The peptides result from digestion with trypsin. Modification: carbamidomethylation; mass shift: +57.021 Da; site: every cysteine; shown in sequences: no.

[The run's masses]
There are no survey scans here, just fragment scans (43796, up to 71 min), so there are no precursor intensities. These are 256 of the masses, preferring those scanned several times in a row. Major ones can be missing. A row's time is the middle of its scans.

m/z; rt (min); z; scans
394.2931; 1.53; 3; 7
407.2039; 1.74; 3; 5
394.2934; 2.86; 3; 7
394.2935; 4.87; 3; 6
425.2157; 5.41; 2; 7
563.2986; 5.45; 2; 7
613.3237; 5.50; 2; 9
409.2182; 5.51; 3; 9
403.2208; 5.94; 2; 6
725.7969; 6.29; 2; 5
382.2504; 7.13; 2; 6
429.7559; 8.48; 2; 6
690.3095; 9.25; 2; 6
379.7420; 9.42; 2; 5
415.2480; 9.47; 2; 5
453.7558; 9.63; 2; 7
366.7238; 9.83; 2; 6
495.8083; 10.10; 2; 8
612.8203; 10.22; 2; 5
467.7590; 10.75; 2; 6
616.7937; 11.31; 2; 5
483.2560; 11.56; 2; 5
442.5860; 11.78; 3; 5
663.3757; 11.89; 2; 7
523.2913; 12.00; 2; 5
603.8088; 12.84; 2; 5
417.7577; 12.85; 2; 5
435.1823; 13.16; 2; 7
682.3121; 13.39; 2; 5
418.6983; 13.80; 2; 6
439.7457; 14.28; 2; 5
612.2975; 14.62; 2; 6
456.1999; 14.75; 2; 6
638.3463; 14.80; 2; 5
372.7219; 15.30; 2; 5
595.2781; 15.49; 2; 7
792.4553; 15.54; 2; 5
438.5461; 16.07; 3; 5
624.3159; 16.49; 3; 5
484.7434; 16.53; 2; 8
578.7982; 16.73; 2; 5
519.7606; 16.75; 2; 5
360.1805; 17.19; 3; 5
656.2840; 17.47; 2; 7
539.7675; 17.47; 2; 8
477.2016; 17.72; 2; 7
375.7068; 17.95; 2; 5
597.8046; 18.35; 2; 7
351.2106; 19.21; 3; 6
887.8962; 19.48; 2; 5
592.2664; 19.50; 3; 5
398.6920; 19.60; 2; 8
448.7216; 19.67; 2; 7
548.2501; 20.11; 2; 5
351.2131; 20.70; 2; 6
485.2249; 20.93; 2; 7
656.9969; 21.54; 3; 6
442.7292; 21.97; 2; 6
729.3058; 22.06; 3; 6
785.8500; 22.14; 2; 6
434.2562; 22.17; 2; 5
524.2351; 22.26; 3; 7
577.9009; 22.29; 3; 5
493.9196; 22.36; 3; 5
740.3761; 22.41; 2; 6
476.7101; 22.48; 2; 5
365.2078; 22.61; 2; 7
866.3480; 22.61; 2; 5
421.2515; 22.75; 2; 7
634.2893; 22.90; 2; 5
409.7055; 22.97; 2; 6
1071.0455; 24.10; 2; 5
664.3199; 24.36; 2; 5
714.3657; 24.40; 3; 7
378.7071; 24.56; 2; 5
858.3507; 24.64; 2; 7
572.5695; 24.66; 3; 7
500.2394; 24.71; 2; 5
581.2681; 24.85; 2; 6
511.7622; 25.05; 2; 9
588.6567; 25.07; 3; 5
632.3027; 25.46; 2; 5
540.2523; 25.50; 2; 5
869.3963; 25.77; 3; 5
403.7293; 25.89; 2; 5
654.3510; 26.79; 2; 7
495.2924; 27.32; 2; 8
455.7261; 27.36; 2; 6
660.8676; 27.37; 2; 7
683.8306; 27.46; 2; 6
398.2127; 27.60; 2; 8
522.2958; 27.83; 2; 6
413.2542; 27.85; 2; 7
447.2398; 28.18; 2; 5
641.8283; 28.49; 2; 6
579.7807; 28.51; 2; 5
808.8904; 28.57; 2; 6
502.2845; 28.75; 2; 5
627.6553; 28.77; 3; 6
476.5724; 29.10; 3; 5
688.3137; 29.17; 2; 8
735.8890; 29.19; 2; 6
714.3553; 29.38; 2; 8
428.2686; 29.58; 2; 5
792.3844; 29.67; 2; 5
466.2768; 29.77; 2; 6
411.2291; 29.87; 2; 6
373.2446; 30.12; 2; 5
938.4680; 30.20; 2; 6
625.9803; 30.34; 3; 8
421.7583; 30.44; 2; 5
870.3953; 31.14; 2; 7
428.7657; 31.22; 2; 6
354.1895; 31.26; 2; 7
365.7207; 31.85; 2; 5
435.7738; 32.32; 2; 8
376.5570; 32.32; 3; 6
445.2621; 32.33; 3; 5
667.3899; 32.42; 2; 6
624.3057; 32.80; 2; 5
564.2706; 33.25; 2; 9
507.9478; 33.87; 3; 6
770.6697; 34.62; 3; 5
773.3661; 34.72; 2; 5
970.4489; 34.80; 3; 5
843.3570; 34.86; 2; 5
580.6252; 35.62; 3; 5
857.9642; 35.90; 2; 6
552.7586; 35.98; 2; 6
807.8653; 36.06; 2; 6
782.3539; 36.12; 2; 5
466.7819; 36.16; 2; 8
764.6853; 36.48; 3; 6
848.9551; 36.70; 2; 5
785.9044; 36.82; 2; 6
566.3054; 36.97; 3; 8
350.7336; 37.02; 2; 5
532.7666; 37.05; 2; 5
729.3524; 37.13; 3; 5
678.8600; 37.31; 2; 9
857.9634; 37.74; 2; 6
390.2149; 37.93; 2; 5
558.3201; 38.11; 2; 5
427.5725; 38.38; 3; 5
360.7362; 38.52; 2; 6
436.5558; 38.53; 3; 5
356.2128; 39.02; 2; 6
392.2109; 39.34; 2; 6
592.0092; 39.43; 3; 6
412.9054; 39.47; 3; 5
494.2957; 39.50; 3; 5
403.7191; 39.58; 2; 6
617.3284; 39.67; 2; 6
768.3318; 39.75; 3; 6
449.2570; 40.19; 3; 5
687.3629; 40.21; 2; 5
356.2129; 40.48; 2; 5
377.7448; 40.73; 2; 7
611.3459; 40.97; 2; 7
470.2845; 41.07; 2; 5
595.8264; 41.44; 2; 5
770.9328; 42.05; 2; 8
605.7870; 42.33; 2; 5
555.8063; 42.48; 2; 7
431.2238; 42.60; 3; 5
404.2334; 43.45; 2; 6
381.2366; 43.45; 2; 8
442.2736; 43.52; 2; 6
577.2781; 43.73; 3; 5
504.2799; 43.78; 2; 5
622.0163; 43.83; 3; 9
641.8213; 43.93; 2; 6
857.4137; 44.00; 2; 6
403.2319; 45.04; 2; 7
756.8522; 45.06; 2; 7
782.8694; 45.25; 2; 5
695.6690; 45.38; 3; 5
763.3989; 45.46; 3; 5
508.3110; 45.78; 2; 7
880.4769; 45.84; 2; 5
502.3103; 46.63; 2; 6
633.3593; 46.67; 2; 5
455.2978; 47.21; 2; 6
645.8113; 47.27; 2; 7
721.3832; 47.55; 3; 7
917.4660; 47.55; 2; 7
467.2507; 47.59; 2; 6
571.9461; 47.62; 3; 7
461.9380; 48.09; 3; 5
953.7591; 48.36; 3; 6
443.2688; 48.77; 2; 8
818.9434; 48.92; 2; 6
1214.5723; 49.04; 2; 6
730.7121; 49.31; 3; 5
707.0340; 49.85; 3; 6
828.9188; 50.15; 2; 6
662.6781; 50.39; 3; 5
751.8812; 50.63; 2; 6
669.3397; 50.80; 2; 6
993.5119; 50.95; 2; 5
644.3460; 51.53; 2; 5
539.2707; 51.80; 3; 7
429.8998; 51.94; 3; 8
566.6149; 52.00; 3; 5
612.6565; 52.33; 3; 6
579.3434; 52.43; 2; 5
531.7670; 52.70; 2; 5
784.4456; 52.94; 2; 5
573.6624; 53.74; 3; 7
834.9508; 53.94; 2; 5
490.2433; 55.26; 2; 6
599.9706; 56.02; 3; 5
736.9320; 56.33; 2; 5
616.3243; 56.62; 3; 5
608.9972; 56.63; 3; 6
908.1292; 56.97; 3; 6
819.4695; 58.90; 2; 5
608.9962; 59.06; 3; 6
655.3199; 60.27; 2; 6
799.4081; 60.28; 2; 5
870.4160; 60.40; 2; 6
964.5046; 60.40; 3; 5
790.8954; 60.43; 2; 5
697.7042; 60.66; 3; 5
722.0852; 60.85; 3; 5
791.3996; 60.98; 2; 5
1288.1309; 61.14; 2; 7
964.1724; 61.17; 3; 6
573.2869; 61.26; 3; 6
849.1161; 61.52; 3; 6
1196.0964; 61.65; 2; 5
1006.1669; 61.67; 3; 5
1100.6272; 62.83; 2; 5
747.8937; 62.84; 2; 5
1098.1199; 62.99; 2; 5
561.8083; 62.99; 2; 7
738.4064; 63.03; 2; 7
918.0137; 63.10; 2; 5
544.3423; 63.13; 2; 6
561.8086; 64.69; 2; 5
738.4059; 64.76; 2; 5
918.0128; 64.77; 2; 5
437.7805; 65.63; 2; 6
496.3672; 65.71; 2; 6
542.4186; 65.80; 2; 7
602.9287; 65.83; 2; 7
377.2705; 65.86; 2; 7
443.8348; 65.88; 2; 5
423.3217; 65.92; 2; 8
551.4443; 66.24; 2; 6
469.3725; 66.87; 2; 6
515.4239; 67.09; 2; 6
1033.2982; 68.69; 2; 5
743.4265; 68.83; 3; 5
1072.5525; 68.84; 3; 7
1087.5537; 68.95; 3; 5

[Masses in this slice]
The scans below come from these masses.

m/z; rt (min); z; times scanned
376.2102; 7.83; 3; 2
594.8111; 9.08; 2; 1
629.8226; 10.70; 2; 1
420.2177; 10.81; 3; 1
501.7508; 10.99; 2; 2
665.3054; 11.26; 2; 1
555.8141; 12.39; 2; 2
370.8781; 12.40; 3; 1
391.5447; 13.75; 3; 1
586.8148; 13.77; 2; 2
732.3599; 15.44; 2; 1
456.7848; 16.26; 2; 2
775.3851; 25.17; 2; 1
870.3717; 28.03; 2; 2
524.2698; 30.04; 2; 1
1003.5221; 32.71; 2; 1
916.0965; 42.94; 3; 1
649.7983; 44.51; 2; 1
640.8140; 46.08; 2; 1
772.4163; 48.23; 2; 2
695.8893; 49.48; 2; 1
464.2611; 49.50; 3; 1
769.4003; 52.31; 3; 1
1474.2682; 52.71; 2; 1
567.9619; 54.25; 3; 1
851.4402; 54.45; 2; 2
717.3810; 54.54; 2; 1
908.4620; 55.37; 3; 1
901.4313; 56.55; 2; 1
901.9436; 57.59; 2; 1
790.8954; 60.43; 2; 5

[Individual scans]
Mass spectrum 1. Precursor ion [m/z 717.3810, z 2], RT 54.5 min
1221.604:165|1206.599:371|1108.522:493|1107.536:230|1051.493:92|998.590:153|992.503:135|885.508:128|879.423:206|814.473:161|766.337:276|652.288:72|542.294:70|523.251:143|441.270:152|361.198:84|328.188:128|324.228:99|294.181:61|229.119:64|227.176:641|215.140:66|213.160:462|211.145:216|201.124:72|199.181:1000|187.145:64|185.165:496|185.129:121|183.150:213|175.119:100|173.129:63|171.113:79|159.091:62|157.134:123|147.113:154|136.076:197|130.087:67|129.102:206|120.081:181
Peptide call: VLIGGGMTYTFFK [very high, 99%]
Fragment matches:
- y1, 147.113
- y2, 294.181
- y4, 542.294
- y9, 1051.493
- y10, 1108.522
- y11, 1221.604
- b2, 213.160
- y1-H2O, 129.102
- y1-NH3, 130.087
- a2, 185.165
- immonium F, 120.081
- immonium Y, 136.076

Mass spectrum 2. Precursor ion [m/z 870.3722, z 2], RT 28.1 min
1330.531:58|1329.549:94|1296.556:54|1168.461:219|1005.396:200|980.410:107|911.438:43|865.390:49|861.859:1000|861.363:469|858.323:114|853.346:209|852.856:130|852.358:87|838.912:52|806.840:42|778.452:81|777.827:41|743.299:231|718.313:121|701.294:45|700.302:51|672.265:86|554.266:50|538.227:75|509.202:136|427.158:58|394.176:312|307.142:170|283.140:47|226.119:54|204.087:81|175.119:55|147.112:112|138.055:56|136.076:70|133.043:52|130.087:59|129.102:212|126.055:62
Peptide call: unknown

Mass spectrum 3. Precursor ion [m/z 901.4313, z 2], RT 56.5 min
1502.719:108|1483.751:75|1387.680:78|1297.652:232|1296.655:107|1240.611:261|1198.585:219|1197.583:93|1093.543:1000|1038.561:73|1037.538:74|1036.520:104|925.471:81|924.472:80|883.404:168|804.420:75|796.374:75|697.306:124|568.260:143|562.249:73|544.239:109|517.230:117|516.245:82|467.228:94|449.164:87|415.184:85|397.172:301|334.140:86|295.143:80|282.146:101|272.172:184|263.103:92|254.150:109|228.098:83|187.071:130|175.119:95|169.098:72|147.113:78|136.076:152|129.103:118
Peptide call: EGIDFFPLSVEYEEK [very high, 99%]
Fragment matches:
- y1, 147.113
- y4, 568.260
- y5, 697.306
- y6, 796.374
- y7, 883.404
- y9, 1093.543
- y10, 1240.611
- y11, 1387.680
- y12, 1502.719
- b2, 187.071
- b4, 415.184
- b5, 562.249
- y1-H2O, 129.103
- b3-H2O, 282.146
- b4-H2O, 397.172
- b5-H2O, 544.239
- internal DF, 263.103
- internal FF, 295.143
- immonium Y, 136.076

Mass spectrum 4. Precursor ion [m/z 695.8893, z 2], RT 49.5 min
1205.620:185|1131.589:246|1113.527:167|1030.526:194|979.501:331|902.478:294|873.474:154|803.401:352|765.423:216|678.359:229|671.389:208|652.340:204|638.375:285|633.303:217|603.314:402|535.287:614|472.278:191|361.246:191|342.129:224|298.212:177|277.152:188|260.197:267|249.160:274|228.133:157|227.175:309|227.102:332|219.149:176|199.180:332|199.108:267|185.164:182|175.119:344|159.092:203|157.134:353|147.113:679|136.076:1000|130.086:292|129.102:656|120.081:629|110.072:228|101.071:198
Peptide call: DRFVDAVVQTIK [very high, 99%]
Fragment matches:
- y1, 147.113
- y2, 260.197
- y3, 361.246
- y11²⁺, 638.375
- b5, 633.303
- b7, 803.401
- b8, 902.478
- b9, 1030.526
- b10, 1131.589
- y1-H2O, 129.102
- y1-NH3, 130.086
- y4-NH3, 472.278
- immonium Q, 101.071
- immonium F, 120.081

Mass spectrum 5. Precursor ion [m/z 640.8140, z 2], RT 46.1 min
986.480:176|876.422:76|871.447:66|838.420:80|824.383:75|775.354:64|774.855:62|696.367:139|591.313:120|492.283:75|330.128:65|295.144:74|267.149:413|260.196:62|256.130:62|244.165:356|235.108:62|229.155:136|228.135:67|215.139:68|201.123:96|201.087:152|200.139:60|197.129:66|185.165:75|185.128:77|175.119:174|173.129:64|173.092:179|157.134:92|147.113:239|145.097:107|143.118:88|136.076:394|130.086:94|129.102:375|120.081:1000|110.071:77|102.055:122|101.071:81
Peptide call: AEELTMNPFTK [moderate, 80%]
Fragment matches:
- y1, 147.113
- y4, 492.283
- y7, 838.420
- b2, 201.087
- b3, 330.128
- y1-H2O, 129.102
- y1-NH3, 130.086
- a2, 173.092
- immonium E, 102.055
- immonium F, 120.081

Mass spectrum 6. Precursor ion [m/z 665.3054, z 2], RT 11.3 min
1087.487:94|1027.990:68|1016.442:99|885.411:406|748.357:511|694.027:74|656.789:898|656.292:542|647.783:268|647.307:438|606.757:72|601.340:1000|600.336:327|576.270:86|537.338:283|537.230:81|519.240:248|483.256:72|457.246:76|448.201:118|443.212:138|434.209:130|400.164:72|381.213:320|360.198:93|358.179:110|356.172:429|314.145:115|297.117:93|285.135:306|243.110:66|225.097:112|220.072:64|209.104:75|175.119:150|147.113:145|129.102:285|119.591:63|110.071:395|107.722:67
Peptide call: QNAMHTATDNAR [very high, 99%]
Fragment matches:
- y1, 175.119
- y3, 360.198
- y5, 576.270
- y6, 647.307
- y7, 748.357
- y8, 885.411
- y8²⁺, 443.212
- y9, 1016.442
- y10, 1087.487
- b2, 243.110
- b3, 314.145
- y8-H2O²⁺, 434.209
- b2-H2O, 225.097
- b3-NH3, 297.117
- precursor-H2O²⁺, 656.292
- precursor-NH3²⁺, 656.789
- immonium H, 110.071

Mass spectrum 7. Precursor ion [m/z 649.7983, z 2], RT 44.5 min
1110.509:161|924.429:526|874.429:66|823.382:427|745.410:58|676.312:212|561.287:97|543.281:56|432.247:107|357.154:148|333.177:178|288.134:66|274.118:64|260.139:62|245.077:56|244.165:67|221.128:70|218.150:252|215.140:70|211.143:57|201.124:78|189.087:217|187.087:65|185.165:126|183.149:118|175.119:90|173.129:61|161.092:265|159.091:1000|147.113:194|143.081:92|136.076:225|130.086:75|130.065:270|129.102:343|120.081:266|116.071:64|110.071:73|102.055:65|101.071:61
Peptide call: TSWTFDEVDAK [very high, 99%]
Fragment matches:
- y1, 147.113
- y2, 218.150
- y3, 333.177
- y4, 432.247
- y5, 561.287
- y6, 676.312
- y7, 823.382
- y8, 924.429
- y9, 1110.509
- b2, 189.087
- y1-H2O, 129.102
- y1-NH3, 130.086
- y2-NH3, 201.124
- y5-H2O, 543.281
- b3-H2O, 357.154
- a2, 161.092
- internal DE, 245.077
- internal WT-CO, 260.139
- internal SW, 274.118
- internal WT, 288.134
- immonium E, 102.055
- immonium F, 120.081
- immonium W, 159.091

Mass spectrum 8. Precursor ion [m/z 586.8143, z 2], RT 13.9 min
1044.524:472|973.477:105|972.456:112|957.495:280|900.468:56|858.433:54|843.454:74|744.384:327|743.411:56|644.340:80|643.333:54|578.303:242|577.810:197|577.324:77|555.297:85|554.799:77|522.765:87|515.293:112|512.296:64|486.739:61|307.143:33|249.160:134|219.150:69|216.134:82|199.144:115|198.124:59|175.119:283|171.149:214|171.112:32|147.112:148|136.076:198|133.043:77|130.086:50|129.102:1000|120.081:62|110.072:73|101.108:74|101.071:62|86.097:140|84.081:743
Peptide call: KSGGVTMSHLR [very high, 99%]
Fragment matches:
- y1, 175.119
- y4, 512.296
- y5, 643.333
- y6, 744.384
- y7, 843.454
- y8, 900.468
- y9, 957.495
- y10, 1044.524
- y10²⁺, 522.765
- b2, 216.134
- b2-H2O, 198.124
- a1, 101.108
- precursor-H2O²⁺, 577.810
- precursor-NH3²⁺, 578.303
- immonium K-NH3, 84.081
- immonium L/I, 86.097
- immonium H, 110.072

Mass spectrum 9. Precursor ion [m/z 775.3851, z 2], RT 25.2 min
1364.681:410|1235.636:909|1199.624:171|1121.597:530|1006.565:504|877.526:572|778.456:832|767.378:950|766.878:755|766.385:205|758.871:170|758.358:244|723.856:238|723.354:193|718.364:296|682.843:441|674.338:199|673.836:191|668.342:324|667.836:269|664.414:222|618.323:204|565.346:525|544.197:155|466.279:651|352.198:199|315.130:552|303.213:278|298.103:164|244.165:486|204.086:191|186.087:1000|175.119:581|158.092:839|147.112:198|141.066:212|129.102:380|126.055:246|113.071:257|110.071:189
Peptide call: NAENDEVNVVYKR [very high, 99%]
Fragment matches:
- y1, 175.119
- y2, 303.213
- y3, 466.279
- y4, 565.346
- y5, 664.414
- y6, 778.456
- y7, 877.526
- y8, 1006.565
- y9, 1121.597
- y10, 1235.636
- y10²⁺, 618.323
- y11, 1364.681
- y11²⁺, 682.843
- y12²⁺, 718.364
- b2, 186.087
- b3, 315.130
- b5, 544.197
- y11-H2O²⁺, 673.836
- b3-NH3, 298.103
- a2, 158.092
- precursor-H2O²⁺, 766.385
- precursor-NH3²⁺, 766.878
- y11-H2O²⁺ M+1, 674.338
- precursor-NH3²⁺ M+1, 767.378

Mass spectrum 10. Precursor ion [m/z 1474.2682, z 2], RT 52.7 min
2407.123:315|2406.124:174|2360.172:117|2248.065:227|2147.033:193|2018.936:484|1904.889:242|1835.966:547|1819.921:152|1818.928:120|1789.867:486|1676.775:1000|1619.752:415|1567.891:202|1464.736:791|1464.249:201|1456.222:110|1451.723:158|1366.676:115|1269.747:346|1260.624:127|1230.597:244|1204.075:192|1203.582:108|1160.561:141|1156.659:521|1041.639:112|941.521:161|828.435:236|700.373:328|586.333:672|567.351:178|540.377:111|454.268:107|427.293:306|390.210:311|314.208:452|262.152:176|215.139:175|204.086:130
Peptide call: TLVLLSATKNDIGPYECEIQNPVGASR with an M+2 precursor [very high, 99%]
Fragment matches:
- y2, 262.152
- y4, 390.210
- y6, 586.333
- y7, 700.373
- y8, 828.435
- y9, 941.521
- y11, 1230.597
- y14, 1619.752
- y15, 1676.775
- y16, 1789.867
- y17, 1904.889
- y18, 2018.936
- y19, 2147.033
- y20, 2248.065
- y22, 2406.124
- y22²⁺, 1203.582
- b2, 215.139
- b3, 314.208
- b4, 427.293
- b5, 540.377
- b10, 1041.639
- b11, 1156.659
- b12, 1269.747
- b21, 2360.172
- precursor-H2O²⁺, 1464.249
- precursor-NH3²⁺, 1464.736
- y22²⁺ M+1, 1204.075
- y22 M+1, 2407.123

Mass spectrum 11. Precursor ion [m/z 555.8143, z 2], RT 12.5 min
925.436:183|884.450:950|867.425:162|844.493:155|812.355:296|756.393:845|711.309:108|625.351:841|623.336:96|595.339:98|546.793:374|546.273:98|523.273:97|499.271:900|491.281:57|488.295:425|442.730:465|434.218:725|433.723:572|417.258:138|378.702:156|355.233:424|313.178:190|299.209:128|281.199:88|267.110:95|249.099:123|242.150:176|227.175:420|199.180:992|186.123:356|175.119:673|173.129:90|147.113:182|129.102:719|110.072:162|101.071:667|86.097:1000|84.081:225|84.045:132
Peptide call: ILQMHANKR [very high, 99%]
Fragment matches:
- y1, 175.119
- y3, 417.258
- y4, 488.295
- y5, 625.351
- y5²⁺, 313.178
- y6, 756.393
- y6²⁺, 378.702
- y7, 884.450
- y7²⁺, 442.730
- y8²⁺, 499.271
- b2, 227.175
- b3, 355.233
- b5, 623.336
- y7-NH3, 867.425
- y7-NH3²⁺, 434.218
- a2, 199.180
- a5, 595.339
- internal LQ, 242.150
- immonium Q-NH3, 84.045
- immonium K-NH3, 84.081
- immonium L/I, 86.097
- immonium Q, 101.071
- immonium H, 110.072

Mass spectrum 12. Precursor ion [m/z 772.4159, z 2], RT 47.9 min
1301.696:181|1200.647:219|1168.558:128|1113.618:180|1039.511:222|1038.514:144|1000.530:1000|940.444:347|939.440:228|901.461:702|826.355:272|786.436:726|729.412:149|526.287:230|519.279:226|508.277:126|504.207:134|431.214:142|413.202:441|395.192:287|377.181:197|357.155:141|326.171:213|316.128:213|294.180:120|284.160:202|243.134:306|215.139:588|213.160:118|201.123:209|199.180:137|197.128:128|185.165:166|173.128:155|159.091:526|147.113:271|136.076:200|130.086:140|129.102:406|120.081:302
Peptide call: EITSIVDGPISGEVK [very high, 99%]
Fragment matches:
- y1, 147.113
- y5, 519.279
- y7, 729.412
- y8, 786.436
- y9, 901.461
- y10, 1000.530
- y11, 1113.618
- y12, 1200.647
- y13, 1301.696
- b2, 243.134
- b4, 431.214
- y1-H2O, 129.102
- y1-NH3, 130.086
- b3-H2O, 326.171
- b4-H2O, 413.202
- b5-H2O, 526.287
- a2, 215.139
- internal SI-CO, 173.128
- internal IV-CO, 185.165
- internal SI, 201.123
- internal IV, 213.160

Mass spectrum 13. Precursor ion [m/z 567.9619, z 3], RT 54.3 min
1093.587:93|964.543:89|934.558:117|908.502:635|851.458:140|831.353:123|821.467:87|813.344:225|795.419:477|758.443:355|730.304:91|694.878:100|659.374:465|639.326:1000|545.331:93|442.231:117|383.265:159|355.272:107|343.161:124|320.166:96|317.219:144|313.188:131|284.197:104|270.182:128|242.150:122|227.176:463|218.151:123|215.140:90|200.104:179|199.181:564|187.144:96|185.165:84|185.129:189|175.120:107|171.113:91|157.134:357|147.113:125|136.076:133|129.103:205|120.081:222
Peptide call: LPDSEGMTLVNDIVAK [very high, 99%]
Fragment matches:
- y1, 147.113
- y2, 218.151
- y3, 317.219
- y5, 545.331
- y6, 659.374
- y7, 758.443
- b7, 730.304
- b8, 831.353
- y1-H2O, 129.103
- b8-H2O, 813.344
- internal IVA, 284.197
- internal NDI, 343.161
- internal LVND, 442.231

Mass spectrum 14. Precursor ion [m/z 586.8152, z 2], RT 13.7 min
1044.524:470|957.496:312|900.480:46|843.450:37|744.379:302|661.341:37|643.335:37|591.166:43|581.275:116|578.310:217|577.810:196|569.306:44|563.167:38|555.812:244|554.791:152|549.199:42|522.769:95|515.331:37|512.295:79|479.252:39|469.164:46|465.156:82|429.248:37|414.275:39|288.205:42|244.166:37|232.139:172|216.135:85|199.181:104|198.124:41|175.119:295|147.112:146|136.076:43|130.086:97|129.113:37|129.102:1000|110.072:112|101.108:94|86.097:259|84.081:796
Same precursor as scan 8 and at about the same time. Shared peaks include scan 8's y4, y5, y6, y7, y8, y9, y10 and y10²⁺.
Peptide call: KSGGVTMSHLR [very high, 99%]
Fragment matches:
- y1, 175.119
- y2, 288.205
- y4, 512.295
- y5, 643.335
- y6, 744.379
- y7, 843.450
- y8, 900.480
- y9, 957.496
- y9²⁺, 479.252
- y10, 1044.524
- y10²⁺, 522.769
- b2, 216.135
- b5, 429.248
- b7, 661.341
- b2-H2O, 198.124
- a1, 101.108
- precursor-H2O²⁺, 577.810
- precursor-NH3²⁺, 578.310
- immonium K-NH3, 84.081
- immonium L/I, 86.097
- immonium H, 110.072
- immonium R, 129.113

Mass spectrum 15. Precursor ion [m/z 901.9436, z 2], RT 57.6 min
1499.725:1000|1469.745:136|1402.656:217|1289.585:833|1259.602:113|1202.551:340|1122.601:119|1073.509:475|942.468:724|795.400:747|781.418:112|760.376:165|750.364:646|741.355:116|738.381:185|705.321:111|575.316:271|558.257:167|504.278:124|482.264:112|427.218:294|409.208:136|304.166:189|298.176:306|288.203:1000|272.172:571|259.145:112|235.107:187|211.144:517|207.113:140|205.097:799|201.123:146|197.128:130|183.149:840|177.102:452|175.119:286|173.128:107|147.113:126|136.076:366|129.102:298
Peptide call: GFVPLSEMFGYATDLR [very high, 99%]
Fragment matches:
- y1, 175.119
- y2, 288.203
- y4, 504.278
- y5, 575.316
- y6, 738.381
- y7, 795.400
- y8, 942.468
- y9, 1073.509
- y10, 1202.551
- y11, 1289.585
- y12, 1402.656
- y13, 1499.725
- y13²⁺, 750.364
- b2, 205.097
- b3, 304.166
- y13-H2O²⁺, 741.355
- a2, 177.102
- internal LS-CO, 173.128
- internal PL-CO, 183.149
- internal VP, 197.128
- internal LS, 201.123
- internal YA-CO, 207.113
- internal PL, 211.144
- internal YA, 235.107
- internal PLS, 298.176
- internal PLSE, 427.218
- internal PLSEM, 558.257
- immonium Y, 136.076

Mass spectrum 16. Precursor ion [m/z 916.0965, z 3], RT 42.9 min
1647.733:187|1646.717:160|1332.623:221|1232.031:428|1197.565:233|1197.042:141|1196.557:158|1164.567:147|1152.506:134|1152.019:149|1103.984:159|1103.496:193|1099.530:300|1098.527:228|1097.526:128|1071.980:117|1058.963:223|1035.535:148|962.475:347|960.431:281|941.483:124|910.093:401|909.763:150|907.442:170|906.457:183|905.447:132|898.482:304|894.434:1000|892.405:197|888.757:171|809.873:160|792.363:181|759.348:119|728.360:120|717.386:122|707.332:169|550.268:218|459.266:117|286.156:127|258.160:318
Peptide call: KGPAWSNSLFEDNAEHGLGM[Oxidation]EVGQR with an M+1 precursor [high, 90%]
Fragment matches:
- y4, 459.266
- y7, 792.363
- y8, 905.447
- y9, 962.475
- y10, 1099.530
- y10²⁺, 550.268
- y13²⁺, 707.332
- y20²⁺, 1103.496
- y22²⁺, 1232.031
- b9, 941.483
- b12, 1332.623
- b14²⁺, 759.348
- b15, 1646.717
- b16²⁺, 892.405
- y2-NH3, 286.156
- y10-CH4SO, 1035.535
- y11-CH4SO, 1164.567
- precursor-H2O³⁺, 909.763
- precursor-NH3³⁺, 910.093
- y8 M+1, 906.457
- b15 M+1, 1647.733

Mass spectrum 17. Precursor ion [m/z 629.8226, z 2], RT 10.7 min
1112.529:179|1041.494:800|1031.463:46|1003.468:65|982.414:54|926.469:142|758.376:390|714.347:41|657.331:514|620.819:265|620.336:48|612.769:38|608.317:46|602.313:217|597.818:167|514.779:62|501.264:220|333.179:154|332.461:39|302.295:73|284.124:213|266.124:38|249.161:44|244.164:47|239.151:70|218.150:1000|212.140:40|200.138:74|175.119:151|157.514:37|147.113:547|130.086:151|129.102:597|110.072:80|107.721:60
Peptide call: VRTNADTPADAK [very high, 99%]
Fragment matches:
- y1, 147.113
- y2, 218.150
- y3, 333.179
- y5, 501.264
- y6, 602.313
- y10, 1003.468
- b6, 657.331
- b7, 758.376
- b9, 926.469
- b10, 1041.494
- b11, 1112.529
- y1-H2O, 129.102
- y1-NH3, 130.086
- y2-H2O, 200.138
- b2-NH3, 239.151
- precursor-H2O²⁺, 620.819
- internal PAD, 284.124

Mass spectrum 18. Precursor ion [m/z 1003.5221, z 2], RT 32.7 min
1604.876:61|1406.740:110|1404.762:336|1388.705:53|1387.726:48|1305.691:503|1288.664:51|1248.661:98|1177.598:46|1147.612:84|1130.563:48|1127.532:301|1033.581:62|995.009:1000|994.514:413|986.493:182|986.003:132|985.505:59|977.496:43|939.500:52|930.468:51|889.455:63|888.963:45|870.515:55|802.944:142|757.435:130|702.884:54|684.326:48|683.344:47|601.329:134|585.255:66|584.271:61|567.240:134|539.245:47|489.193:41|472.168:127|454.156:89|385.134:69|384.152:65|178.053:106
Peptide call: QTGDSIVGTNYIRPSAAQK [very high, 99%]
Fragment matches:
- y6, 601.329
- y7, 757.435
- y8, 870.515
- y9, 1033.581
- y10, 1147.612
- y11, 1248.661
- y12, 1305.691
- y13, 1404.762
- y13²⁺, 702.884
- y15, 1604.876
- y15²⁺, 802.944
- y17²⁺, 888.963
- y18²⁺, 939.500
- b5, 489.193
- b18²⁺, 930.468
- y12-NH3, 1288.664
- y13-NH3, 1387.726
- b4-H2O, 384.152
- b4-NH3, 385.134
- b5-NH3, 472.168
- b6-H2O, 584.271
- b6-NH3, 585.255
- b7-H2O, 683.344
- b7-NH3, 684.326
- precursor-H2O²⁺, 994.514
- precursor-NH3²⁺, 995.009

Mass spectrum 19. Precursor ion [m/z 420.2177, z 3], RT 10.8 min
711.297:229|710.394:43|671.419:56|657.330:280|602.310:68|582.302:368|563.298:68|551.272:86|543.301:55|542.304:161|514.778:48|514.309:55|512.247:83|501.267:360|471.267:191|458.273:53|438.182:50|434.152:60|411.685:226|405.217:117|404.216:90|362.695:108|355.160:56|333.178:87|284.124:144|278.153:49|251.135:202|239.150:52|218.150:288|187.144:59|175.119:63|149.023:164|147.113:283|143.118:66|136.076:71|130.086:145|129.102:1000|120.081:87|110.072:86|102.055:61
Same neutral mass as scan 17, in a different charge state and at about the same time. Shared peaks include that scan's b6, y1, y2, y3, y5 and y6.
Peptide call: VRTNADTPADAK [very high, 99%]
Fragment matches:
- y1, 147.113
- y2, 218.150
- y3, 333.178
- y4, 404.216
- y5, 501.267
- y5²⁺, 251.135
- y6, 602.310
- b4, 471.267
- b5, 542.304
- b6, 657.330
- y1-H2O, 129.102
- y1-NH3, 130.086
- b2-NH3, 239.150
- b2-NH3²⁺, 120.081
- b10-H2O²⁺, 512.247
- a5, 514.309
- internal PAD, 284.124
- internal PADA, 355.160

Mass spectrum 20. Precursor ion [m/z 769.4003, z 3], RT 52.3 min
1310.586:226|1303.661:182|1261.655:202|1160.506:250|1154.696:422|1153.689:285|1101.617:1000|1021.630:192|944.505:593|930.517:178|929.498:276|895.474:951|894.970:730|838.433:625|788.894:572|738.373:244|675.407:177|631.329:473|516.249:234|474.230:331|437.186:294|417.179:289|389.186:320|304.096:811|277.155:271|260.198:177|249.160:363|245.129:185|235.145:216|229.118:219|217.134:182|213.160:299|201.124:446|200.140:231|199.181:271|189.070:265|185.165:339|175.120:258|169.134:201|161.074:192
Peptide call: GMDIVIVTTANTDEEGRELLK with an M+2 precursor [high, 90%]
Fragment matches:
- y2, 260.198
- y11, 1303.661
- y13²⁺, 738.373
- y14²⁺, 788.894
- y15²⁺, 838.433
- y16²⁺, 894.970
- y17²⁺, 944.505
- b2, 189.070
- b3, 304.096
- b4, 417.179
- b5, 516.249
- a2, 161.074
- a4, 389.186
- y16²⁺ M+1, 895.474

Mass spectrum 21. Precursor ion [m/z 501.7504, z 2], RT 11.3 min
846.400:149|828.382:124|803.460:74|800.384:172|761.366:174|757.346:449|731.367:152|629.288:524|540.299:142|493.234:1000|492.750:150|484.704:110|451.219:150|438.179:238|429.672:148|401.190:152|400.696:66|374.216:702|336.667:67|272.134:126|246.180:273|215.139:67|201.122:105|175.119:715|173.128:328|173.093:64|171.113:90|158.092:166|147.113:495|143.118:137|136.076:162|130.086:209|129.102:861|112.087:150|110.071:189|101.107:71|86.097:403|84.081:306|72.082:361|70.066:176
Peptide call: RDEIDQAR [very high, 98%]
Fragment matches:
- y1, 175.119
- y3, 374.216
- y6, 731.367
- y7, 846.400
- b2, 272.134
- b5, 629.288
- b6, 757.346
- b7, 828.382
- y1-NH3, 158.092
- a7, 800.384
- precursor-H2O²⁺, 492.750
- precursor-NH3²⁺, 493.234
- immonium L/I, 86.097
- immonium R-NH3, 112.087

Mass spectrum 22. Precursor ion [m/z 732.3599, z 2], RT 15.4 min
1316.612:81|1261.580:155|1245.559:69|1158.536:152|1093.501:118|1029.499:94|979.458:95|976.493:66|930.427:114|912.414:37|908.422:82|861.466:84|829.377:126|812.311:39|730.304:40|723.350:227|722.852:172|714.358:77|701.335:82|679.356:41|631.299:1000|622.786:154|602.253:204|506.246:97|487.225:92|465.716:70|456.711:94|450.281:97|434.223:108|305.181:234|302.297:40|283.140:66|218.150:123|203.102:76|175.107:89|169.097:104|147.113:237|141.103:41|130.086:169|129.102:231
Peptide call: NRTDDQVTVESAK with an M+1 precursor [very high, 99%]
Fragment matches:
- y1, 147.113
- y2, 218.150
- y3, 305.181
- y4, 434.223
- y8, 861.466
- y9, 976.493
- b4, 487.225
- b5, 602.253
- b6, 730.304
- b7, 829.377
- b8, 930.427
- b8²⁺, 465.716
- b9, 1029.499
- b10, 1158.536
- b11, 1245.559
- b12, 1316.612
- y1-H2O, 129.102
- y1-NH3, 130.086
- b8-H2O, 912.414
- b8-H2O²⁺, 456.711
- b9-H2O²⁺, 506.246
- precursor-H2O²⁺, 722.852
- precursor-NH3²⁺, 723.350

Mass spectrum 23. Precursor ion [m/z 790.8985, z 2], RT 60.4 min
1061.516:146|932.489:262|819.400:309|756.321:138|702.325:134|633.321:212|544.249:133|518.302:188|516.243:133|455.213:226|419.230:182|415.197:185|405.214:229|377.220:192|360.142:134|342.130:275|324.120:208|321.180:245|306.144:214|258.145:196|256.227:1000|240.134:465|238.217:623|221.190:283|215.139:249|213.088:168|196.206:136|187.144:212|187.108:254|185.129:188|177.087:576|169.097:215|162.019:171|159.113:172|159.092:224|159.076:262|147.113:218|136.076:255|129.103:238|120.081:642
Peptide call: VSAFIDWIEETIAS [very high, 99%]
Fragment matches:
- y2, 177.087
- b2, 187.108
- b3, 258.145
- b4, 405.214
- b5, 518.302
- b6, 633.321
- b7, 819.400
- b8, 932.489
- b9, 1061.516
- y2-H2O, 159.076
- b2-H2O, 169.097
- b3-H2O, 240.134
- a2, 159.113
- a4, 377.220
- internal IA, 185.129
- internal TI-CO, 187.144
- internal TI, 215.139
- internal SAF, 306.144
- internal EET-H2O, 342.130
- internal EET, 360.142
- internal IDW, 415.197
- internal SAFI, 419.230
- immonium F, 120.081
- immonium W, 159.092

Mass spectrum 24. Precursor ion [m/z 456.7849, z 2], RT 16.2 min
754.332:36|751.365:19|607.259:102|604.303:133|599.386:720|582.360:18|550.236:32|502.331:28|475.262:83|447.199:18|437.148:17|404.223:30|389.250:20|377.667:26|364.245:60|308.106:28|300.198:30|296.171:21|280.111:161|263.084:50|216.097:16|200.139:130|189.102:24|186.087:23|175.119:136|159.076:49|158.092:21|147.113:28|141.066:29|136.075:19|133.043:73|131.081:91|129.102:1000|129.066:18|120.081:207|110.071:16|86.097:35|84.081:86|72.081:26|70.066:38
Peptide call: GGAKPITIR [high, 90%]
Fragment matches:
- y1, 175.119
- y3, 389.250
- y4, 502.331
- y5, 599.386
- y5²⁺, 300.198
- y6²⁺, 364.245
- b3, 186.087
- y5-NH3, 582.360
- b4-H2O, 296.171
- a3, 158.092
- immonium P, 70.066
- immonium K-NH3, 84.081
- immonium L/I, 86.097

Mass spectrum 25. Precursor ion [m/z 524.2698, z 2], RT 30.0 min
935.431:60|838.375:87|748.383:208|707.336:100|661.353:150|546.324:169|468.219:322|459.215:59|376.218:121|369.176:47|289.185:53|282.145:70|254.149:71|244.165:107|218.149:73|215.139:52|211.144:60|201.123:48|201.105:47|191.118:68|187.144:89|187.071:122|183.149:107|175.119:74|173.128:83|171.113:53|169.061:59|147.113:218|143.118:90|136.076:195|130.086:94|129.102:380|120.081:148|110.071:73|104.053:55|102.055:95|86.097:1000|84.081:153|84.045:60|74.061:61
Peptide call: EGLSDGLSAAK [very high, 99%]
Fragment matches:
- y1, 147.113
- y2, 218.149
- y3, 289.185
- y4, 376.218
- y6, 546.324
- y7, 661.353
- y8, 748.383
- b2, 187.071
- y1-H2O, 129.102
- y1-NH3, 130.086
- y2-NH3, 201.123
- b2-H2O, 169.061
- b3-H2O, 282.145
- b4-H2O, 369.176
- a1, 102.055
- internal GL-CO, 143.118
- internal GL, 171.113
- immonium E-H2O, 84.045
- immonium K-NH3, 84.081
- immonium L/I, 86.097

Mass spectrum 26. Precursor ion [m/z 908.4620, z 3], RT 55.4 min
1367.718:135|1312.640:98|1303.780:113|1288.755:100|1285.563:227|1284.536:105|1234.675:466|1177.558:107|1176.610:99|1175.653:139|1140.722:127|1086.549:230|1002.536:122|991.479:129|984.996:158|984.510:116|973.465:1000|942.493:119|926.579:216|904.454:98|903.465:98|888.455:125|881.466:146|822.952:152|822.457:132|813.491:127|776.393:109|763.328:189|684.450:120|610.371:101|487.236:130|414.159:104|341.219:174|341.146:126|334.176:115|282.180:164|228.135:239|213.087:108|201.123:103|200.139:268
Peptide call: NIIFSSSATVYGDPAIIPITEECPK with an M+1 precursor [high, 90%]
Fragment matches:
- y6, 763.328
- y8, 973.465
- y8²⁺, 487.236
- y9, 1086.549
- y12, 1367.718
- b2, 228.135
- b3, 341.219
- b9-H2O, 903.465
- a2, 200.139
- internal PAI, 282.180
- internal GDPA, 341.146

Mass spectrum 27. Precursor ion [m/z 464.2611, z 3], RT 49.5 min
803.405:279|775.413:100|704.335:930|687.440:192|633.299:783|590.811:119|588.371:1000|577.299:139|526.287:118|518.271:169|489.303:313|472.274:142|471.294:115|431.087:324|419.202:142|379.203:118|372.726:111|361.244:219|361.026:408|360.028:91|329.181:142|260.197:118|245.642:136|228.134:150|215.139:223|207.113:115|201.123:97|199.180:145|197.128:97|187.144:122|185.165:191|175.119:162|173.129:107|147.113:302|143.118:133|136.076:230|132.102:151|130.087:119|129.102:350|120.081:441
Same neutral mass as scan 4, in a different charge state and at about the same time. Shared peaks include scan 4's b5, b7, y1, y2 and y3.
Peptide call: DRFVDAVVQTIK [very high, 99%]
Fragment matches:
- y1, 147.113
- y2, 260.197
- y3, 361.244
- y4, 489.303
- y5, 588.371
- y6, 687.440
- b3, 419.202
- b4, 518.271
- b5, 633.299
- b6, 704.335
- b7, 803.405
- y1-H2O, 129.102
- y1-NH3, 130.087
- y4-H2O, 471.294
- y4-NH3, 472.274
- a7, 775.413
- internal TI-CO, 187.144
- internal TI-H2O, 197.128
- internal TI, 215.139
- internal VQ, 228.134
- internal VQT, 329.181
- immonium F, 120.081

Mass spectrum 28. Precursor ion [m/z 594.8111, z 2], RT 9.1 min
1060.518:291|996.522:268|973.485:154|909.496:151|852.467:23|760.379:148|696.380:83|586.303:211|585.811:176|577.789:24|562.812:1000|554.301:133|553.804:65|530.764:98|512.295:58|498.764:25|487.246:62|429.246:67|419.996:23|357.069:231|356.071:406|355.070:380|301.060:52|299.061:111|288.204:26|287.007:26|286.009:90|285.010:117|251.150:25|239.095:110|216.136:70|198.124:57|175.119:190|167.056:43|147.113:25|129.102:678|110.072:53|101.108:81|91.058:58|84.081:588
Against scan 14, this peptide measures about 15.99 Da heavier. The peaks in common include that scan's b2, b5, y1, y2 and y4. Shifted by that mass, divided by the ion's charge: scan 14's y6 to 760.379, y9 to 973.485, y9²⁺ to 487.246, y10 to 1060.518, y10²⁺ to 530.764.
Peptide call: KSGGVTM[Oxidation]SHLR [very high, 99%]
Fragment matches:
- y1, 175.119
- y2, 288.204
- y4, 512.295
- y6, 760.379
- y9, 973.485
- y9²⁺, 487.246
- y10, 1060.518
- y10²⁺, 530.764
- b2, 216.136
- b5, 429.246
- y6-CH4SO, 696.380
- y8-CH4SO, 852.467
- y9-CH4SO, 909.496
- y10-CH4SO, 996.522
- y10-CH4SO²⁺, 498.764
- b2-H2O, 198.124
- a1, 101.108
- precursor-CH4SO²⁺, 562.812
- precursor-H2O²⁺, 585.811
- precursor-NH3²⁺, 586.303
- immonium K-NH3, 84.081
- immonium H, 110.072

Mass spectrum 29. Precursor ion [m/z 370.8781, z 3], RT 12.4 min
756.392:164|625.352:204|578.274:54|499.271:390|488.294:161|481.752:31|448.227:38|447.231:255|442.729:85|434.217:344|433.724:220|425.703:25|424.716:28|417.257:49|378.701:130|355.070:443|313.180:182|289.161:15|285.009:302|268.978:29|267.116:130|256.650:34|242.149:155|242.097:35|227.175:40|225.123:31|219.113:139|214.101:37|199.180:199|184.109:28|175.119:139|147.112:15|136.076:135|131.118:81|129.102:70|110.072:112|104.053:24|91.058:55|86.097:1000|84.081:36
Same neutral mass as scan 11, in a different charge state and at about the same time. Shared peaks include that scan's y3, y4, y5, y5²⁺, y6, y6²⁺, y7²⁺ and y8²⁺.
Peptide call: ILQMHANKR [very high, 99%]
Fragment matches:
- y1, 175.119
- y3, 417.257
- y4, 488.294
- y5, 625.352
- y5²⁺, 313.180
- y6, 756.392
- y6²⁺, 378.701
- y7²⁺, 442.729
- y8²⁺, 499.271
- b2, 227.175
- y7-NH3²⁺, 434.217
- a2, 199.180
- internal LQ, 242.149
- immonium K-NH3, 84.081
- immonium L/I, 86.097
- immonium M, 104.053
- immonium H, 110.072

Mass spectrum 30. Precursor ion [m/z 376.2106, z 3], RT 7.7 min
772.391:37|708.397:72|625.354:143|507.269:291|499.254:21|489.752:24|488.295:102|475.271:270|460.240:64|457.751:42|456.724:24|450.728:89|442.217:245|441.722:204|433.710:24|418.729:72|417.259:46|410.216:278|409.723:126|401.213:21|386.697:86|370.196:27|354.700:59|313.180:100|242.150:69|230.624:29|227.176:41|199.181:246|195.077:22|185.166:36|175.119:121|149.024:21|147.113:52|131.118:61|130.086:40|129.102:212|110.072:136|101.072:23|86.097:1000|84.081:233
Compared with scan 11, this peptide measures about 16.00 Da heavier. Recurring here: that scan's b2, y1, y3, y4, y5 and y5²⁺. Shifted by that mass, divided by the ion's charge: scan 11's y6 to 772.391, y6²⁺ to 386.697, y7²⁺ to 450.728, y8²⁺ to 507.269.
Peptide call: ILQM[Oxidation]HANKR [very high, 99%]
Fragment matches:
- y1, 175.119
- y3, 417.259
- y4, 488.295
- y5, 625.354
- y5²⁺, 313.180
- y6, 772.391
- y6²⁺, 386.697
- y7²⁺, 450.728
- y8²⁺, 507.269
- b2, 227.176
- y6-CH4SO²⁺, 354.700
- y7-CH4SO²⁺, 418.729
- y7-NH3²⁺, 442.217
- y8-CH4SO²⁺, 475.271
- a2, 199.181
- internal LQ, 242.150
- immonium K-NH3, 84.081
- immonium L/I, 86.097
- immonium Q, 101.072
- immonium H, 110.072

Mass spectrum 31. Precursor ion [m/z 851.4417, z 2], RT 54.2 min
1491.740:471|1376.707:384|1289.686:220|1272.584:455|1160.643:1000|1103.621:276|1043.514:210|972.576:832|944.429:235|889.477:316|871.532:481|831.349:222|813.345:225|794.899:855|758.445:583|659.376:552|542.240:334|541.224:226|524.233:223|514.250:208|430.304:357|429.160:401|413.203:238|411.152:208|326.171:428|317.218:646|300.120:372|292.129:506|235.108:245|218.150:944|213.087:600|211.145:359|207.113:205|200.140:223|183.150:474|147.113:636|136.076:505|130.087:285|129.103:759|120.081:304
Same neutral mass as scan 13, at another charge and at about the same time. Recurring here: that scan's b8, y1, y2, y3, y6 and y7.
Peptide call: LPDSEGMTLVNDIVAK [very high, 99%]
Fragment matches:
- y1, 147.113
- y2, 218.150
- y3, 317.218
- y4, 430.304
- y6, 659.376
- y7, 758.445
- y8, 871.532
- y9, 972.576
- y10, 1103.621
- y11, 1160.643
- y12, 1289.686
- y13, 1376.707
- y14, 1491.740
- y15²⁺, 794.899
- b2, 211.145
- b3, 326.171
- b4, 413.203
- b5, 542.240
- b8, 831.349
- b9, 944.429
- b10, 1043.514
- b12, 1272.584
- y1-H2O, 129.103
- y1-NH3, 130.087
- y2-H2O, 200.140
- b5-H2O, 524.233
- b8-H2O, 813.345
- a2, 183.150
- a5, 514.250
- internal PD, 213.087
- internal PDS, 300.120
- internal PDSE, 429.160

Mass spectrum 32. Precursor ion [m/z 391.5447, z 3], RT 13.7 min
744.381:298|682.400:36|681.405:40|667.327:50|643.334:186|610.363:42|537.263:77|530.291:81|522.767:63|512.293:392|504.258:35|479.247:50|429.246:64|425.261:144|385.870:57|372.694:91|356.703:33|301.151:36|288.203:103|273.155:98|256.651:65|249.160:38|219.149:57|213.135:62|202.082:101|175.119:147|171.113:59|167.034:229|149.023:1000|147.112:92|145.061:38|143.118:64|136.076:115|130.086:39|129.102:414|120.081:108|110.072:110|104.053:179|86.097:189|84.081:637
Same neutral mass as scan 8, in a different charge state and at about the same time. Recurring here: that scan's y1, y4, y5, y6 and y10²⁺.
Peptide call: KSGGVTMSHLR [very high, 99%]
Fragment matches:
- y1, 175.119
- y2, 288.203
- y3, 425.261
- y3²⁺, 213.135
- y4, 512.293
- y4²⁺, 256.651
- y5, 643.334
- y6, 744.381
- y6²⁺, 372.694
- y9²⁺, 479.247
- y10²⁺, 522.767
- b3, 273.155
- b5, 429.246
- b6, 530.291
- precursor-NH3³⁺, 385.870
- internal SG, 145.061
- internal SGG, 202.082
- internal SGGV, 301.151
- immonium K-NH3, 84.081
- immonium L/I, 86.097
- immonium M, 104.053
- immonium H, 110.072

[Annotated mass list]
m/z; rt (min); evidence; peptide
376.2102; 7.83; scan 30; ILQM[Oxidation]HANKR
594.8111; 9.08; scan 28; KSGGVTM[Oxidation]SHLR
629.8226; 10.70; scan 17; VRTNADTPADAK
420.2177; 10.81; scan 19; VRTNADTPADAK
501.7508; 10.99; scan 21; RDEIDQAR
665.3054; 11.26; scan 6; QNAMHTATDNAR
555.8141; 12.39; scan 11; ILQMHANKR
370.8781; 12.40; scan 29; ILQMHANKR
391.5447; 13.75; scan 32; KSGGVTMSHLR
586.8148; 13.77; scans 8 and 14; KSGGVTMSHLR
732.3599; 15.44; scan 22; NRTDDQVTVESAK with an M+1 precursor
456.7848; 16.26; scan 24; GGAKPITIR
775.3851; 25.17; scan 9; NAENDEVNVVYKR
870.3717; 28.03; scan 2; unassigned
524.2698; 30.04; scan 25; EGLSDGLSAAK
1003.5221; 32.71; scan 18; QTGDSIVGTNYIRPSAAQK
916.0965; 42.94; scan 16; KGPAWSNSLFEDNAEHGLGM[Oxidation]EVGQR with an M+1 precursor
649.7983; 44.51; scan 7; TSWTFDEVDAK
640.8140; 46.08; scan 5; AEELTMNPFTK (uncertain)
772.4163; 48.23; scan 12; EITSIVDGPISGEVK
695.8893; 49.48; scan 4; DRFVDAVVQTIK
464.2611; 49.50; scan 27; DRFVDAVVQTIK
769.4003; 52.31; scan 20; GMDIVIVTTANTDEEGRELLK with an M+2 precursor
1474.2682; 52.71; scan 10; TLVLLSATKNDIGPYECEIQNPVGASR with an M+2 precursor
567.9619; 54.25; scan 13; LPDSEGMTLVNDIVAK
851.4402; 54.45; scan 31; LPDSEGMTLVNDIVAK
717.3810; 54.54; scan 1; VLIGGGMTYTFFK
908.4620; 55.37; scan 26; NIIFSSSATVYGDPAIIPITEECPK with an M+1 precursor
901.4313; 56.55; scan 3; EGIDFFPLSVEYEEK
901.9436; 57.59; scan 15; GFVPLSEMFGYATDLR
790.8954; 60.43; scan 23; VSAFIDWIEETIAS